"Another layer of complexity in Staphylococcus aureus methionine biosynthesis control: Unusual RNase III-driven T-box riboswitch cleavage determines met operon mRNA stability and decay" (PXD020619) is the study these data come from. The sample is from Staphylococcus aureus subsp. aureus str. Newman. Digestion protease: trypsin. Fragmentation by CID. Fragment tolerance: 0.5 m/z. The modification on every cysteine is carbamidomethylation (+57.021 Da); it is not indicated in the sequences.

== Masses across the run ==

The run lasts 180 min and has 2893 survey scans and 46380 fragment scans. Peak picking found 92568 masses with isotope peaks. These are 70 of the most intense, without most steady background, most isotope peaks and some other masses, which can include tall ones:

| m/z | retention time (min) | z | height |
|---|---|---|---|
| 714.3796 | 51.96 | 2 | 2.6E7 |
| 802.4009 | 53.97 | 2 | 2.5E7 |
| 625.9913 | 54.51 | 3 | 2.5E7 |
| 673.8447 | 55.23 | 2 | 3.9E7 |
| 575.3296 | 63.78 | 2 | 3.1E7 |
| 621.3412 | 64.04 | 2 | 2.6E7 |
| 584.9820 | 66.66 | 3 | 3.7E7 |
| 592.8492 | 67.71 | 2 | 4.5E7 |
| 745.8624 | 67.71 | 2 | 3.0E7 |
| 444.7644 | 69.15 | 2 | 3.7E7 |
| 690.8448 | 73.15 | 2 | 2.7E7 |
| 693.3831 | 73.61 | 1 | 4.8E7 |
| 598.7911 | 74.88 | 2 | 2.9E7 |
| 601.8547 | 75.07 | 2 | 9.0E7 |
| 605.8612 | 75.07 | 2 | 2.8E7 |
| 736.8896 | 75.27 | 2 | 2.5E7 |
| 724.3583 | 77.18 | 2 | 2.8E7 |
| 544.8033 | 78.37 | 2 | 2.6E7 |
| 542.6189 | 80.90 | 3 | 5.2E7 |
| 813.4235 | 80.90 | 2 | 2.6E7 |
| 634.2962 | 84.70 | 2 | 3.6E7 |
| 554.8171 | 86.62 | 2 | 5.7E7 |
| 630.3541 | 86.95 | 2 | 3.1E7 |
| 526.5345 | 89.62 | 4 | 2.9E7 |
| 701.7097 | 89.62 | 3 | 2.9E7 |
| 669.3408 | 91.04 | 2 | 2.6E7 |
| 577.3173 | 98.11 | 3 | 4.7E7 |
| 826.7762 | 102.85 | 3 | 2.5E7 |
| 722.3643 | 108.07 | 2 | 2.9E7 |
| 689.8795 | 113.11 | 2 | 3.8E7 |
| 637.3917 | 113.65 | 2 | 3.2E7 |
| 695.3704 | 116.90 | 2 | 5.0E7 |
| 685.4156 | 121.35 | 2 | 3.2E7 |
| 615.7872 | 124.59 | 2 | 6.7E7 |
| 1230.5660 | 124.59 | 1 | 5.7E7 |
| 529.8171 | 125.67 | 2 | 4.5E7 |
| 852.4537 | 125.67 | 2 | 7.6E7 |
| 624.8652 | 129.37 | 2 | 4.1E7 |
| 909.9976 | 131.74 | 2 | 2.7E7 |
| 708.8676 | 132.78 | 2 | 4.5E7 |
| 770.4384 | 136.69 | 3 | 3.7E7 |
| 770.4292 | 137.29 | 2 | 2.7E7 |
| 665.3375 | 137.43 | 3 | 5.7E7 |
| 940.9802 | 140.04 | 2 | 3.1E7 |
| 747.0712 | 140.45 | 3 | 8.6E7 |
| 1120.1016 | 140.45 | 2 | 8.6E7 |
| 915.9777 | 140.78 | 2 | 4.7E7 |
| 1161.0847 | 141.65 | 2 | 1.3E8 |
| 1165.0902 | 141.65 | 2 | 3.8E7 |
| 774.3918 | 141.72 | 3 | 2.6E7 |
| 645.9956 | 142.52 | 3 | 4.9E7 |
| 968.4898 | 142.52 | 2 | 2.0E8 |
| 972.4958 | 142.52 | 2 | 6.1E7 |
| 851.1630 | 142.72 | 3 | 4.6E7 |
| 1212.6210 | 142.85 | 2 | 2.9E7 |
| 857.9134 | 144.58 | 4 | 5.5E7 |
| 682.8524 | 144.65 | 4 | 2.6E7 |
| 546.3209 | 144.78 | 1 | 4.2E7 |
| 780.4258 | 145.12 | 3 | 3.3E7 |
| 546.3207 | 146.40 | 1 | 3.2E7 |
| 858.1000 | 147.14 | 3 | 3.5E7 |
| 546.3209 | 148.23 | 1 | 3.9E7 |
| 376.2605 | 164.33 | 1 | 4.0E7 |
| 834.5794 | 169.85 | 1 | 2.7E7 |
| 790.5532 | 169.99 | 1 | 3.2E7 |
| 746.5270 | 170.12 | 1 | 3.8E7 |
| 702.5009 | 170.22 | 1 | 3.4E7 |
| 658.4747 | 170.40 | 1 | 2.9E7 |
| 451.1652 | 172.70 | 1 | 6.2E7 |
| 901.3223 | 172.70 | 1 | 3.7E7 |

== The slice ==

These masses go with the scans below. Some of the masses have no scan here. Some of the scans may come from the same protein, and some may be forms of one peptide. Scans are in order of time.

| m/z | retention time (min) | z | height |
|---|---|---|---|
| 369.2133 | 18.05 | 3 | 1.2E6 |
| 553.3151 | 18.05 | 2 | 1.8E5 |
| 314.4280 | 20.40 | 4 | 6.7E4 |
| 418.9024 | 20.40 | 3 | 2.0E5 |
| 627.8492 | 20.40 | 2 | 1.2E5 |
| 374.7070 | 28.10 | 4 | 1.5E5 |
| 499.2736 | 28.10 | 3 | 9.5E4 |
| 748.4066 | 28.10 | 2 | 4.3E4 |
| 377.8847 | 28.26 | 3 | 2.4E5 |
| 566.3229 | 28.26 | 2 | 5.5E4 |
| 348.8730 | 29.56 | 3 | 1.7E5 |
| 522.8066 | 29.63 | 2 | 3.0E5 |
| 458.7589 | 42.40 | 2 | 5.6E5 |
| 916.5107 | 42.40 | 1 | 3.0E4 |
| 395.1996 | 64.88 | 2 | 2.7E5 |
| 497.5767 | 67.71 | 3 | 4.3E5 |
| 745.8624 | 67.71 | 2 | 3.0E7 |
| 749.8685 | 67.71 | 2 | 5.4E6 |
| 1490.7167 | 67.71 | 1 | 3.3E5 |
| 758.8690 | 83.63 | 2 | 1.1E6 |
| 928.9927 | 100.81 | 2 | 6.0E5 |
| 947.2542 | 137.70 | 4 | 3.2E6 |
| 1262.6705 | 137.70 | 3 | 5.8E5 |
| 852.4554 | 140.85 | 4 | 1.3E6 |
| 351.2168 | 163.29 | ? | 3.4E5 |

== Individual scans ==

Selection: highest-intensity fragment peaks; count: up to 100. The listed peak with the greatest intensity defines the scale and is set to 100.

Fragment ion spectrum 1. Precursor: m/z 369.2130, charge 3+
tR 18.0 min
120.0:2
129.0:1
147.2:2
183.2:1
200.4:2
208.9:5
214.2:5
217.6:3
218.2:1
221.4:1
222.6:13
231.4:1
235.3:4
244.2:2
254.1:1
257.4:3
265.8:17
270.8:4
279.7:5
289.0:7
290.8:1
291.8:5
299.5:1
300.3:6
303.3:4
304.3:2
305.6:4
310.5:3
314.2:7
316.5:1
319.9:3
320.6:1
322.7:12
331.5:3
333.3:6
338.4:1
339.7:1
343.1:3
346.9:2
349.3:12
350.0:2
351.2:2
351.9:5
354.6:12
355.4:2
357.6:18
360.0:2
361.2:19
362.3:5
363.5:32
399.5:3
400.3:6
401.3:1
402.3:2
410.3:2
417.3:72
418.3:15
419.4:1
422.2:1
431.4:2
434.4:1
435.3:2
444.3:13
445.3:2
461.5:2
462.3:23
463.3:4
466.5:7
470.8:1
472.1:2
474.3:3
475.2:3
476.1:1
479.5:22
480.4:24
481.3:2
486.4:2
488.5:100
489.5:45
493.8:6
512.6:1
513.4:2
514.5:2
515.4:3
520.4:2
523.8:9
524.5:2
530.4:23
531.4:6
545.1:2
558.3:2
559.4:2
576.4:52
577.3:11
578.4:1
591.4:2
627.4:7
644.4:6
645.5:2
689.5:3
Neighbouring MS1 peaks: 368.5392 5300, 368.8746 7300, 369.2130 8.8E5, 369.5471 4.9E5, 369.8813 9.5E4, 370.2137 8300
Matches:
* RGFTNINRK 99%
Protein: Large ribosomal subunit protein uL15 (rplO, A6QJ73)
Ions assigned: 214.2: b2, 222.6: b4-H2O^2, 265.8: y4^2, 303.3: y2, 322.7: y5^2, 361.2: b3, 362.3: b3 iso1, 363.5: prec-H2O^3, 400.3: y3-NH3, 401.3: y3-NH3 iso1, 417.3: y3, 418.3: y3 iso1, 444.3: b4-H2O, 445.3: b4-H2O iso1, 462.3: b4, 463.3: b4 iso1, 480.4: b8^2, 530.4: y4, 531.4: y4 iso1, 576.4: b5, 577.3: b5 iso1, 644.4: y5, 645.5: y5 iso1, 689.5: b6

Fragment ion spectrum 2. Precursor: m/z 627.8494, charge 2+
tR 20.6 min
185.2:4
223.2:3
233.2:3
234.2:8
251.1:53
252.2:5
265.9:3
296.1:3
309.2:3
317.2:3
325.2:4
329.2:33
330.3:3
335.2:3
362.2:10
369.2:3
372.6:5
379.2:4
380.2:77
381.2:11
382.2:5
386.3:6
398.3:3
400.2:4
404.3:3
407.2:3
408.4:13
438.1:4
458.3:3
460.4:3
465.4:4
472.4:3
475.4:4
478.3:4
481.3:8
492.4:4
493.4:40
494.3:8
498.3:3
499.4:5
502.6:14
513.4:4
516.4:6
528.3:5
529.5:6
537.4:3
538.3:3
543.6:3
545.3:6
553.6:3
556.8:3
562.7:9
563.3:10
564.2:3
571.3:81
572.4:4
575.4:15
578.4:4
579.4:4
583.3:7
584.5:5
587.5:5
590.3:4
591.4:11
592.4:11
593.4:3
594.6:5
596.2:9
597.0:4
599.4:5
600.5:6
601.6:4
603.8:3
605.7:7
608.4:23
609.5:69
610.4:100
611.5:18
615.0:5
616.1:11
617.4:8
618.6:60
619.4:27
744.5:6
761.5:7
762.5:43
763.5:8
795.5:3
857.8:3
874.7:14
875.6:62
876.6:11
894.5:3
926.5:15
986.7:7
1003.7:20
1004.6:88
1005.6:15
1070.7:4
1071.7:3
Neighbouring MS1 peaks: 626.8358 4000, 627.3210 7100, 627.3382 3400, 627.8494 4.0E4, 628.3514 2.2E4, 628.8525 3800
Matches:
* LHELK(+8.01)PAEGSR(+10.01) 99%
Protein: Large ribosomal subunit protein uL15 (rplO, A6QJ73)
Ions assigned: 185.2: y1, 223.2: a2, 233.2: b2-H2O, 234.2: b2-NH3, 251.1: b2, 329.2: y3, 362.2: b3-H2O, 380.2: b3, 381.2: b3 iso1, 458.3: y4, 465.4: a4, 493.4: b4, 494.3: b4 iso1, 571.3: y10^2, 608.4: y6-H2O, 618.6: prec-H2O^2, 744.5: y7-H2O, 762.5: y7, 763.5: y7 iso1, 875.6: y8, 876.6: y8 iso1, 926.5: b8, 986.7: y9-H2O, 1004.6: y9, 1005.6: y9 iso1, 1070.7: b10, 1071.7: b10 iso1

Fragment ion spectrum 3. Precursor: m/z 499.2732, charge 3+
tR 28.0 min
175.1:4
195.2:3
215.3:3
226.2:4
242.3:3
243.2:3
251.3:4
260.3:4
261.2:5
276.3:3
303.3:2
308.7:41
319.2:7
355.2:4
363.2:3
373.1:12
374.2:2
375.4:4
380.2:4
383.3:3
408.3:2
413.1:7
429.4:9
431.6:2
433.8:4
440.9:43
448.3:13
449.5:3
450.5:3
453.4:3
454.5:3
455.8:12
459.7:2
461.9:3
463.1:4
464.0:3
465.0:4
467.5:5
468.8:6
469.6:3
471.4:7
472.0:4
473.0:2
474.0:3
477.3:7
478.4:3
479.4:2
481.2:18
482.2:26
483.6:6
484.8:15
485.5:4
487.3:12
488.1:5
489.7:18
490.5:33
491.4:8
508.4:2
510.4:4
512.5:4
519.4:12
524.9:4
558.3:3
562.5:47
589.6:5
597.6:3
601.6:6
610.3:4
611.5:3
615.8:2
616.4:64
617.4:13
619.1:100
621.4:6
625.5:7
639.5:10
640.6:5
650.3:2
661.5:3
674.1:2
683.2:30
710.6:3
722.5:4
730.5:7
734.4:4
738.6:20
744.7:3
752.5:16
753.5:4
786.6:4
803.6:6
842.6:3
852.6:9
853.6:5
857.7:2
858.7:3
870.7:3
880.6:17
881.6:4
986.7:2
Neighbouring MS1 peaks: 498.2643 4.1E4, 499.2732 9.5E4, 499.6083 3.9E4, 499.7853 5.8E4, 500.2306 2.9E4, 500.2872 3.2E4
Matches:
* MKLHELKPAEGSR 99%
Protein: Large ribosomal subunit protein uL15 (rplO, A6QJ73)
Ions assigned: 175.1: y1, 242.3: b2-H2O, 260.3: b2, 308.7: y6^2, 319.2: y3, 373.1: y7^2, 429.4: y8^2, 440.9: b7^2, 448.3: y4, 455.8: y12^3, 484.8: y9-H2O^2, 489.7: b8^2, 510.4: b4, 519.4: y5, 562.5: y10^2, 616.4: y6, 617.4: y6 iso1, 619.1: y11^2, 621.4: b5-H2O, 639.5: b5, 640.6: b5 iso1, 683.2: y12^2, 752.5: b6, 753.5: b6 iso1, 852.6: a7, 880.6: b7, 881.6: b7 iso1, 986.7: y9

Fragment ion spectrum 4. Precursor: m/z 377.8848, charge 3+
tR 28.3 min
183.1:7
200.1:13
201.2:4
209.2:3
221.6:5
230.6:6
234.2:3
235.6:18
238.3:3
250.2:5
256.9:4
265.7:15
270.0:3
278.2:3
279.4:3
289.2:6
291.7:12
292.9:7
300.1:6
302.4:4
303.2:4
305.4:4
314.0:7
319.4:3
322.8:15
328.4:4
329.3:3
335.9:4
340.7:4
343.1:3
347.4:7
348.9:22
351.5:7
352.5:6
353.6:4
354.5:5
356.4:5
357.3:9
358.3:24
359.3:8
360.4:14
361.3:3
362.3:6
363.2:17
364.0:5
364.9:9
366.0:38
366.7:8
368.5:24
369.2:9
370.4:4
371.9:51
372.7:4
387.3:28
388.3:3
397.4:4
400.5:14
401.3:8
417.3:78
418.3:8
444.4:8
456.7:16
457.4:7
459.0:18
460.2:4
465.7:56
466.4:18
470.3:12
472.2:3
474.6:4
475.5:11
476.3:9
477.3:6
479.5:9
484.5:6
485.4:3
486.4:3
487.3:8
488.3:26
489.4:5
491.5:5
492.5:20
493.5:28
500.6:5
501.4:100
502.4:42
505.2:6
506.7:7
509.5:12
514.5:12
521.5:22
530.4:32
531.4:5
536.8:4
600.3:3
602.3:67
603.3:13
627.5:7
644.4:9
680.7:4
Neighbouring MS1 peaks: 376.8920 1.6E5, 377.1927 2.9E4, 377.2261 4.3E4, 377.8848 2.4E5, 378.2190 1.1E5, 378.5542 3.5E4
Against scan 1, the neutral mass is about 26.02 Da heavier. Shared peaks include scan 1's y3, y4, y4^2, y5 and y5^2. Moved by the same mass, divided by the ion's charge: scan 1's b3 to 387.3, b4 to 488.3, b5 to 602.3, b8^2 to 493.5.
Matches:
* (+26.02)-RGFTNINRK 85%
* something unlisted 15%
Protein: Large ribosomal subunit protein uL15 (rplO, A6QJ73)
Ions assigned: 183.1: b1, 265.7: y4^2, 322.8: y5^2, 358.3: b6^2, 369.2: b3-H2O, 371.9: prec-H2O^3, 387.3: b3, 388.3: b3 iso1, 417.3: y3, 418.3: y3 iso1, 470.3: b4-H2O, 475.5: y8^2, 488.3: b4, 489.4: b4 iso1, 493.5: b8^2, 530.4: y4, 531.4: y4 iso1, 602.3: b5, 603.3: b5 iso1, 644.4: y5

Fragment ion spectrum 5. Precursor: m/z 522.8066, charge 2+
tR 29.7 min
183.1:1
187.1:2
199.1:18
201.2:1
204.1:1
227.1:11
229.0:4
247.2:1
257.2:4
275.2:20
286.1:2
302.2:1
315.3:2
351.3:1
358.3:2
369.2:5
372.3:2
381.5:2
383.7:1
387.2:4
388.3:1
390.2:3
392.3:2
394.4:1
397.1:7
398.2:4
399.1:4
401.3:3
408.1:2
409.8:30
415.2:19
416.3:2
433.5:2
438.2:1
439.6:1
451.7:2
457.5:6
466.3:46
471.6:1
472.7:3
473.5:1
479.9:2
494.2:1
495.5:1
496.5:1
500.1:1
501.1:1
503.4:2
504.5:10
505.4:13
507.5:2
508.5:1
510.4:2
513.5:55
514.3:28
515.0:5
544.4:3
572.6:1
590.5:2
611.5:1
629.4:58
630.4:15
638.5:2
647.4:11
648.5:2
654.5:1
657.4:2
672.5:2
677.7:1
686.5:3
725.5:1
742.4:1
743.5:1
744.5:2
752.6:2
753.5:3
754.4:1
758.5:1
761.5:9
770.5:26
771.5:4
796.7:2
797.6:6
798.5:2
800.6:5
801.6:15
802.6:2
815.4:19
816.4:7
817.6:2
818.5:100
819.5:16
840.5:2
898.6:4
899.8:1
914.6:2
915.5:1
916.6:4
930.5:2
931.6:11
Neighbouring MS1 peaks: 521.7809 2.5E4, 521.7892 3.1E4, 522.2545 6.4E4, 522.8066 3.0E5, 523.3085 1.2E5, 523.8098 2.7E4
Matches:
* ILGNGSLDKK 99%
Protein: Large ribosomal subunit protein uL15 (rplO, A6QJ73)
Ions assigned: 199.1: a2, 227.1: b2, 257.2: y2-H2O, 275.2: y2, 390.2: y3, 409.8: y8^2, 466.3: y9^2, 503.4: y4, 513.5: prec-H2O^2, 629.4: y6-H2O, 647.4: y6, 648.5: y6 iso1, 744.5: y7-NH3, 753.5: b8-NH3, 754.4: b8-NH3 iso1, 761.5: y7, 770.5: b8, 771.5: b8 iso1, 801.6: y8-NH3, 802.6: y8-NH3 iso1, 818.5: y8, 819.5: y8 iso1, 898.6: b9, 931.6: y9

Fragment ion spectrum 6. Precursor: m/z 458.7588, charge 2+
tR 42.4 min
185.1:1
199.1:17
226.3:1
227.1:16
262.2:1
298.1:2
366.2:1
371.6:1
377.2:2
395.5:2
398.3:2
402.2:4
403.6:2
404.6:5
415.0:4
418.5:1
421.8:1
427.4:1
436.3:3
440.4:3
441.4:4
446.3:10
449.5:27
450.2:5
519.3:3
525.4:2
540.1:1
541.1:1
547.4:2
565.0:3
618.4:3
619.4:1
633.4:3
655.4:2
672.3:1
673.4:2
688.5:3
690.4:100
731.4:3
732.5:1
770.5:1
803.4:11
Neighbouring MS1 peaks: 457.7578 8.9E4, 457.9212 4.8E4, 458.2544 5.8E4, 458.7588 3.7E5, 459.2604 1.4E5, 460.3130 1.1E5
Relative to scan 5, this peptide measures about 128.10 Da lighter. Recurring here: scan 5's b2. Moved by the same mass: scan 5's y3 to 262.2 (y2 here), y6 to 519.3 (y5 here), y7 to 633.4 (y6 here), y8 to 690.4 (y7 here), y9 to 803.4 (y8 here).
Matches:
* ILGNGSLDK 99%
Protein: Large ribosomal subunit protein uL15 (rplO, A6QJ73)
Ions assigned: 199.1: a2, 227.1: b2, 262.2: y2, 398.3: b4, 402.2: y8^2, 449.5: prec-H2O^2, 519.3: y5, 633.4: y6, 655.4: b7, 690.4: y7, 803.4: y8

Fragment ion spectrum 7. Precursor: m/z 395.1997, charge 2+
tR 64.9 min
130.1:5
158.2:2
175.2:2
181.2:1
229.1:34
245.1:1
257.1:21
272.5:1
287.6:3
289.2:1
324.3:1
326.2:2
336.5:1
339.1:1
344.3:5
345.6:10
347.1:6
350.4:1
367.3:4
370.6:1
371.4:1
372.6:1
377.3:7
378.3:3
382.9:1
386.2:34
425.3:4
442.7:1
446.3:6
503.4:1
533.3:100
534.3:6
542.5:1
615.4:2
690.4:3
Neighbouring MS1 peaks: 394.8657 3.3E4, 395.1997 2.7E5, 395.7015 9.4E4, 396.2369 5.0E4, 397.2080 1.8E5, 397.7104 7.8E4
Matches: unknown

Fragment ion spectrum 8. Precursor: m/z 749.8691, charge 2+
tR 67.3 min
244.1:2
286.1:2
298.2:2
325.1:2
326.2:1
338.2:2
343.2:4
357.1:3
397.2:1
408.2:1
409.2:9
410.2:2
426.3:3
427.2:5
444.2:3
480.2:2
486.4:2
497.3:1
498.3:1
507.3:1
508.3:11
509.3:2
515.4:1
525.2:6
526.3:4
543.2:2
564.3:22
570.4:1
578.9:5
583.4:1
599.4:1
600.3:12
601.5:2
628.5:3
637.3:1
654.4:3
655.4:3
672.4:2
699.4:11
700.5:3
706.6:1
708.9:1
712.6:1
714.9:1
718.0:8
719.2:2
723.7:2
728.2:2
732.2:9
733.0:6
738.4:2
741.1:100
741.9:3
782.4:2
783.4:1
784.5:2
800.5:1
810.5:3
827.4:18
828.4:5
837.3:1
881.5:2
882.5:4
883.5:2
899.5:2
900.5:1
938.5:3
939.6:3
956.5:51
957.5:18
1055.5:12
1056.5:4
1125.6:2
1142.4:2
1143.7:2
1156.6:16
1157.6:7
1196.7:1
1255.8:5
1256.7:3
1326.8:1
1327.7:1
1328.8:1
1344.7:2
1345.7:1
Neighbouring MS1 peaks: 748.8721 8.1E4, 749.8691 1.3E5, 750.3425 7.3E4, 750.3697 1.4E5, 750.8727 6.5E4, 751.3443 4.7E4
Matches:
* QDVTVEQVNEAMK(+8.01) 99%
Protein: Glyceraldehyde-3-phosphate dehydrogenase (gapA, P0A038)
Ions assigned: 343.2: b3, 357.1: y3, 426.3: b4-H2O, 427.2: b4-NH3, 444.2: b4, 486.4: y4, 525.2: b5-H2O, 543.2: b5, 578.9: y10^2, 600.3: y5, 601.5: y5 iso1, 628.5: y11^2, 654.4: b6-H2O, 699.4: y6, 700.5: y6 iso1, 741.1: prec-H2O^2, 782.4: b7-H2O, 810.5: y7-NH3, 827.4: y7, 828.4: y7 iso1, 882.5: b8-NH3, 883.5: b8-NH3 iso1, 899.5: b8, 900.5: b8 iso1, 938.5: y8-H2O, 956.5: y8, 957.5: y8 iso1, 1055.5: y9, 1056.5: y9 iso1, 1156.6: y10, 1157.6: y10 iso1, 1255.8: y11, 1256.7: y11 iso1

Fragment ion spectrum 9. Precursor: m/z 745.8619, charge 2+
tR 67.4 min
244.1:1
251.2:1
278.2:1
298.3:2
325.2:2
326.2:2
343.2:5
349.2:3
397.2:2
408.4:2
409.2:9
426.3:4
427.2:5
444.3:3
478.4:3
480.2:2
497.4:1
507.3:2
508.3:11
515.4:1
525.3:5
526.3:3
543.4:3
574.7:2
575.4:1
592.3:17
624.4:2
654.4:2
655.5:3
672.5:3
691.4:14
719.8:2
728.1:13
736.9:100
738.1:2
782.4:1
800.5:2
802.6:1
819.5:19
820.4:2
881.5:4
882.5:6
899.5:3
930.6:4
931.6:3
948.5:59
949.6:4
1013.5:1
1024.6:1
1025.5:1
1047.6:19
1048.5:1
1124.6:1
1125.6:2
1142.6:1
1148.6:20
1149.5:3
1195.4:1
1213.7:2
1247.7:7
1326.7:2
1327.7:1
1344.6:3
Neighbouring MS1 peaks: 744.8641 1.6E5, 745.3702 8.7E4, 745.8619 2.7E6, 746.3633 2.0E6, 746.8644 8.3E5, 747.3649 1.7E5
Compared with scan 8, the neutral mass is about 8.01 Da lighter. Shared peaks include that scan's b3, b4, b5 and b8. Shifted by that mass: scan 8's y3 to 349.2, y4 to 478.4, y5 to 592.3, y6 to 691.4, y7 to 819.5.
Matches:
* QDVTVEQVNEAMK 99%
Protein: Glyceraldehyde-3-phosphate dehydrogenase (gapA, P0A038)
Ions assigned: 278.2: y2, 343.2: b3, 349.2: y3, 426.3: b4-H2O, 427.2: b4-NH3, 444.3: b4, 478.4: y4, 525.3: b5-H2O, 543.4: b5, 592.3: y5, 624.4: y11^2, 654.4: b6-H2O, 672.5: b6, 691.4: y6, 736.9: prec-H2O^2, 782.4: b7-H2O, 800.5: b7, 819.5: y7, 820.4: y7 iso1, 881.5: b8-H2O, 882.5: b8-NH3, 899.5: b8, 930.6: y8-H2O, 931.6: y8-H2O iso1, 948.5: y8, 949.6: y8 iso1, 1013.5: b9, 1047.6: y9, 1048.5: y9 iso1, 1125.6: b10-NH3, 1142.6: b10, 1148.6: y10, 1149.5: y10 iso1, 1213.7: b11, 1247.7: y11, 1326.7: b12-H2O

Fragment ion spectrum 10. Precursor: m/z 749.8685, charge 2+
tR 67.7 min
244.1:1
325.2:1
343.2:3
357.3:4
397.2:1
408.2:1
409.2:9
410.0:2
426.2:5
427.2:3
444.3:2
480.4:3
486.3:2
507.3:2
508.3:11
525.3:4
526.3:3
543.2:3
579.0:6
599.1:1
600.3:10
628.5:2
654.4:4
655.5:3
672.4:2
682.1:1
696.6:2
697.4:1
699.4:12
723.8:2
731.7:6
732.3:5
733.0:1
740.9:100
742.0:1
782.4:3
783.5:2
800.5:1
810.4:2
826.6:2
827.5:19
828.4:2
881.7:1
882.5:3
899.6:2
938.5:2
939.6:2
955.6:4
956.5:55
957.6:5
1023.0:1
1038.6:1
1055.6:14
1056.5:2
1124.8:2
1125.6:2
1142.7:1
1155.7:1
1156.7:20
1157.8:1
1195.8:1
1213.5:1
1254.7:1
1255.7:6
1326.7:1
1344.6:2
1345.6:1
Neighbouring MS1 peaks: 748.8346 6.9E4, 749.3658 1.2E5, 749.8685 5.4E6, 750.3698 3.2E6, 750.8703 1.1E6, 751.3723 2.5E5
The same precursor as scan 8 and at about the same time. The peaks in common include that scan's y5, y6, y7, y8, y9, y10, y10^2 and y11.
Matches:
* QDVTVEQVNEAMK(+8.01) 99%
Protein: Glyceraldehyde-3-phosphate dehydrogenase (gapA, P0A038)
Ions assigned: 343.2: b3, 357.3: y3, 426.2: b4-H2O, 444.3: b4, 525.3: b5-H2O, 543.2: b5, 579.0: y10^2, 600.3: y5, 654.4: b6-H2O, 672.4: b6, 699.4: y6, 740.9: prec-H2O^2, 782.4: b7-H2O, 783.5: b7-H2O iso1, 800.5: b7, 827.5: y7, 828.4: y7 iso1, 882.5: b8-NH3, 938.5: y8-H2O, 956.5: y8, 957.6: y8 iso1, 1055.6: y9, 1056.5: y9 iso1, 1156.7: y10, 1157.8: y10 iso1, 1255.7: y11

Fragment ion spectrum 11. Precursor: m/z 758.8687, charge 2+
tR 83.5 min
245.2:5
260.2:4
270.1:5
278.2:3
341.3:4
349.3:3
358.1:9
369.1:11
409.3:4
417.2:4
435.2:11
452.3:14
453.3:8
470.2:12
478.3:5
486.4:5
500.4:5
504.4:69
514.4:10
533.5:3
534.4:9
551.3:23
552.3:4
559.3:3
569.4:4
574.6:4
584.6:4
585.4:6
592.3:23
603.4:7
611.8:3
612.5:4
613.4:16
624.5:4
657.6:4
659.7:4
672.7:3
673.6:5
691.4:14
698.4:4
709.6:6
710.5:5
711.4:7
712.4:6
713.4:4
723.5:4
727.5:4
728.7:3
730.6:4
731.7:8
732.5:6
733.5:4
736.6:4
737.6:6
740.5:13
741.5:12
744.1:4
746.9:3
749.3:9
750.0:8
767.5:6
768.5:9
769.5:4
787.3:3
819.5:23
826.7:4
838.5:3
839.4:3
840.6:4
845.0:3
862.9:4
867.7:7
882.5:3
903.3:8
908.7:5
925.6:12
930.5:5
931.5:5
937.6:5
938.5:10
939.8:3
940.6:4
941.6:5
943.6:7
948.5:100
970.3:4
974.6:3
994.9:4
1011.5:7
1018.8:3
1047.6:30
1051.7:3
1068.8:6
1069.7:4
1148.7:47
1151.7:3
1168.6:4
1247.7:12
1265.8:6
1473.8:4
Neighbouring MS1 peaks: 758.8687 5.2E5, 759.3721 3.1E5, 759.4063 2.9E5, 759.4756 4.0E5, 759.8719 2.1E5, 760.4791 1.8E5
Relative to scan 9, this peptide measures about 26.01 Da heavier. Recurring here: scan 9's y4, y5, y6, y7, y8, y9, y10 and y11. Moved by the same mass: that scan's b3 to 369.1, b4 to 470.2, b5 to 569.4, b6 to 698.4, b8 to 925.6.
Matches:
* (+26.02)-QDVTVEQVNEAMK 85%
* something unlisted 15%
Protein: Glyceraldehyde-3-phosphate dehydrogenase (gapA, P0A038)
Ions assigned: 260.2: y2-H2O, 270.1: b2, 278.2: y2, 341.3: a3, 349.3: y3, 369.1: b3, 452.3: b4-H2O, 470.2: b4, 478.3: y4, 551.3: b5-H2O, 569.4: b5, 592.3: y5, 691.4: y6, 698.4: b6, 750.0: prec-H2O^2, 819.5: y7, 925.6: b8, 930.5: y8-H2O, 948.5: y8, 1047.6: y9, 1148.7: y10, 1168.6: b10, 1247.7: y11

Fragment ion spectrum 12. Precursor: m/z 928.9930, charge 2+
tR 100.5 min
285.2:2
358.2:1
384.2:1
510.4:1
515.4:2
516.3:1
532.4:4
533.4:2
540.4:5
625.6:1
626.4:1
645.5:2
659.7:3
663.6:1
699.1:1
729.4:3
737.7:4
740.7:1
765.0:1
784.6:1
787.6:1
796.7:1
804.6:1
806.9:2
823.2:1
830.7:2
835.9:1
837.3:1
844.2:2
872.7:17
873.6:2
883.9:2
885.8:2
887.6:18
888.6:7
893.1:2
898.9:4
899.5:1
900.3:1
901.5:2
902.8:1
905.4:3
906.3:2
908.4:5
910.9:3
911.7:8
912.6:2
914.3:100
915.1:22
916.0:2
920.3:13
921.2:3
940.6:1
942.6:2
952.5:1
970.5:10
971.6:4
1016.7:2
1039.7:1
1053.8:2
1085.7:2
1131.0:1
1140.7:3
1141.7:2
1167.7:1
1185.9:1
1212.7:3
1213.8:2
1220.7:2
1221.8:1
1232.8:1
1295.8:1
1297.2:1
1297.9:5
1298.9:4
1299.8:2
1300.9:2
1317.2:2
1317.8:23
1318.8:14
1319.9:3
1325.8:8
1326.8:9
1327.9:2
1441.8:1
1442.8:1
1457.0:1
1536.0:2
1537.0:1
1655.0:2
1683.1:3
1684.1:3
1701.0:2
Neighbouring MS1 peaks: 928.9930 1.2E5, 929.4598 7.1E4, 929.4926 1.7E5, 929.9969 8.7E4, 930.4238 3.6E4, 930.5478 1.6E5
Matches:
* (+26.02)-SGGGVRPGFEGGQLPLFR 85%
* something unlisted 15%
Protein: Large ribosomal subunit protein uL15 (rplO, A6QJ73)
Ions assigned: 515.4: y4-NH3, 532.4: y4, 533.4: y4 iso1, 540.4: b6, 645.5: y5, 737.7: y13^2, 844.2: y16^2, 872.7: y17^2, 887.6: y8, 888.6: y8 iso1, 920.3: prec-H2O^2, 970.5: b10, 971.6: b10 iso1, 1212.7: b13, 1213.8: b13 iso1, 1317.8: y12, 1318.8: y12 iso1, 1325.8: b14, 1326.8: b14 iso1, 1683.1: b17, 1684.1: b17 iso1

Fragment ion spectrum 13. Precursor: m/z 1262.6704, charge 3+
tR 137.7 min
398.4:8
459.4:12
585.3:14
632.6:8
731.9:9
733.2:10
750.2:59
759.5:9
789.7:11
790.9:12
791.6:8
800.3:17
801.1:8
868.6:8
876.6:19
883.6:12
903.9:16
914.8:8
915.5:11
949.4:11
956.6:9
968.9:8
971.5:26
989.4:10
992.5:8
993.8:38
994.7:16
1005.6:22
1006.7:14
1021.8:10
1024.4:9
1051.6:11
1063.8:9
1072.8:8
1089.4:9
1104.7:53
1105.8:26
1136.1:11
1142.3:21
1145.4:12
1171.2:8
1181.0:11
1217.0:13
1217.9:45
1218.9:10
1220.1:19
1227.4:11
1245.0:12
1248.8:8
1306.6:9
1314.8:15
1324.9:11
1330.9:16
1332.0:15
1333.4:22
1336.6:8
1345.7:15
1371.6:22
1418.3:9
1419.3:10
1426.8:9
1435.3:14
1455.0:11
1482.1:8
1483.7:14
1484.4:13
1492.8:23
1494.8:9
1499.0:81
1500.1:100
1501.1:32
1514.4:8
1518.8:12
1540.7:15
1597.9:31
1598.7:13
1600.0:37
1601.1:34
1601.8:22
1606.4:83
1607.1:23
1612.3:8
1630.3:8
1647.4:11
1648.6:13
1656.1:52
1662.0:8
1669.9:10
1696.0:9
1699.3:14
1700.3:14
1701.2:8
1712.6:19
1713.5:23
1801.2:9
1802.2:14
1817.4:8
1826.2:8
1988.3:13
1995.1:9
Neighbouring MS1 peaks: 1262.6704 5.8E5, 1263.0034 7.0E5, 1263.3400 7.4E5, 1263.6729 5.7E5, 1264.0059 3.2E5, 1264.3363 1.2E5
Matches:
* EYAIVNLDQLNK(+8.01)FEDGTEVTPALLVESGVVK(+8.01)NEK(+8.01) 90%
Protein: Large ribosomal subunit protein uL15 (rplO, A6QJ73)
Ions assigned: 398.4: y3, 459.4: b4-H2O, 750.2: y14^2, 789.7: y7, 791.6: y15-H2O^2, 876.6: y8, 914.8: y17^2, 993.8: y19^2, 1005.6: y9, 1006.7: y9 iso1, 1104.7: y10, 1105.8: y10 iso1, 1217.9: y11, 1218.9: y11 iso1, 1330.9: y12, 1332.0: y12 iso1, 1499.0: y14, 1518.8: b28-H2O^2, 1600.0: y15, 1601.1: y15 iso1

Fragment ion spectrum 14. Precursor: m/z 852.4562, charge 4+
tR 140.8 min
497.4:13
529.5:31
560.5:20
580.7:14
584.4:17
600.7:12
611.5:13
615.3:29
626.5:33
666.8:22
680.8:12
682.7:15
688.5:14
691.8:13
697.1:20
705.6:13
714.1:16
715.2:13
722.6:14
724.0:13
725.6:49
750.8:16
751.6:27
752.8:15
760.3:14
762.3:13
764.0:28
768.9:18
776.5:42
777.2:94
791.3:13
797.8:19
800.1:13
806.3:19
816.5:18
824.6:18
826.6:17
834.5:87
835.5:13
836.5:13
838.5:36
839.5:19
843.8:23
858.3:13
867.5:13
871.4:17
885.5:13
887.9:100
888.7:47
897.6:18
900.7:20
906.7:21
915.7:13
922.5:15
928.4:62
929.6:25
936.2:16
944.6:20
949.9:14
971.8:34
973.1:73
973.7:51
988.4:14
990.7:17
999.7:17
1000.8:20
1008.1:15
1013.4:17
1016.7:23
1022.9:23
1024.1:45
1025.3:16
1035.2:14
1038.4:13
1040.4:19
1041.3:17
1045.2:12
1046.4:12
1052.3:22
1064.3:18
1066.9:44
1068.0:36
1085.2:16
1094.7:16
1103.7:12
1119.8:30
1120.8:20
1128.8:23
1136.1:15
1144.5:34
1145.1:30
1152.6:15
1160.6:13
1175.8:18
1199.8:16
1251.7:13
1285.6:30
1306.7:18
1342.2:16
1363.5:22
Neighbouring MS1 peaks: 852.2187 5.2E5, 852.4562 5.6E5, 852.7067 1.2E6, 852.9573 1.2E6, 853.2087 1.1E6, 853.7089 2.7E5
Compared with scan 13, this peptide measures about 379.19 Da lighter. Moved by the same mass: that scan's y8 to 497.4 (y5 here), y9 to 626.5 (y6 here), y10 to 725.6 (y7 here), y11 to 838.5 (y8 here), y14 to 1119.8 (y11 here).
Matches:
* EYAIVNLDQLNK(+8.01)FEDGTEVTPALLVESGVVK(+8.01) 55%
* something unlisted 45%
Protein: Large ribosomal subunit protein uL15 (rplO, A6QJ73), if the peptide is right
Ions assigned: 497.4: y5, 626.5: y6, 725.6: y7, 838.5: y8, 839.5: y8 iso1, 843.8: b14^2, 999.7: y19^2, 1022.9: y10, 1119.8: y11, 1120.8: y11 iso1, 1144.5: b20^2, 1285.6: b23^2

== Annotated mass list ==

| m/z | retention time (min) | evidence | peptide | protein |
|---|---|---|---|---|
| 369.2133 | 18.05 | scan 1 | RGFTNINRK | rplO |
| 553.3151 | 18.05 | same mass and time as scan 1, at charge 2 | RGFTNINRK | rplO |
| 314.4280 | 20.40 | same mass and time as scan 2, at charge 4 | LHELK(+8.01)PAEGSR(+10.01) | rplO |
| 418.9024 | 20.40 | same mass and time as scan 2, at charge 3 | LHELK(+8.01)PAEGSR(+10.01) | rplO |
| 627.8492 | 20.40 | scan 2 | LHELK(+8.01)PAEGSR(+10.01) | rplO |
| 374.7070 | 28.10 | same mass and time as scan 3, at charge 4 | MKLHELKPAEGSR | rplO |
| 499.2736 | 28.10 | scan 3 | MKLHELKPAEGSR | rplO |
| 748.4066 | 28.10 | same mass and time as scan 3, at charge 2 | MKLHELKPAEGSR | rplO |
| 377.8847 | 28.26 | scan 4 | (+26.02)-RGFTNINRK | rplO |
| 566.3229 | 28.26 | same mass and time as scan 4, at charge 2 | (+26.02)-RGFTNINRK | rplO |
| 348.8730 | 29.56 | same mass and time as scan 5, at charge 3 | ILGNGSLDKK | rplO |
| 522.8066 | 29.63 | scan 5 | ILGNGSLDKK | rplO |
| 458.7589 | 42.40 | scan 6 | ILGNGSLDK | rplO |
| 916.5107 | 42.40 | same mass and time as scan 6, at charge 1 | ILGNGSLDK | rplO |
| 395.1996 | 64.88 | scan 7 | unknown | - |
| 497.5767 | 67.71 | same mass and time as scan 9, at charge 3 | QDVTVEQVNEAMK | gapA |
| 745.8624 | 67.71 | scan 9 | QDVTVEQVNEAMK | gapA |
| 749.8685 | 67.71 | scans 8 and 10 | QDVTVEQVNEAMK(+8.01) | gapA |
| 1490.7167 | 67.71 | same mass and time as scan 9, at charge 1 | QDVTVEQVNEAMK | gapA |
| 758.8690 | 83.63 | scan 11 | (+26.02)-QDVTVEQVNEAMK | gapA |
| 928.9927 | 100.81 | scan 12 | (+26.02)-SGGGVRPGFEGGQLPLFR | rplO |
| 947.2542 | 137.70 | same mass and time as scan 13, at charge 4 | EYAIVNLDQLNK(+8.01)FEDGTEVTPALLVESGVVK(+8.01)NEK(+8.01) | rplO |
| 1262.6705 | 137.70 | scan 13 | EYAIVNLDQLNK(+8.01)FEDGTEVTPALLVESGVVK(+8.01)NEK(+8.01) | rplO |
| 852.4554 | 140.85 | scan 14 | EYAIVNLDQLNK(+8.01)FEDGTEVTPALLVESGVVK(+8.01) (uncertain) | rplO, if the peptide is right |
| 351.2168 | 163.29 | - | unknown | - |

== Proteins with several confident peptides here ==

- Scans 1, 2, 3, 4, 5, 6, 12 and 13: 7 peptides of Large ribosomal subunit protein uL15 (rplO, A6QJ73). These scans cover residues 1-13, 42-59, 64-106 and 111-120 of its 146 residues. Scan 14 may belong here too.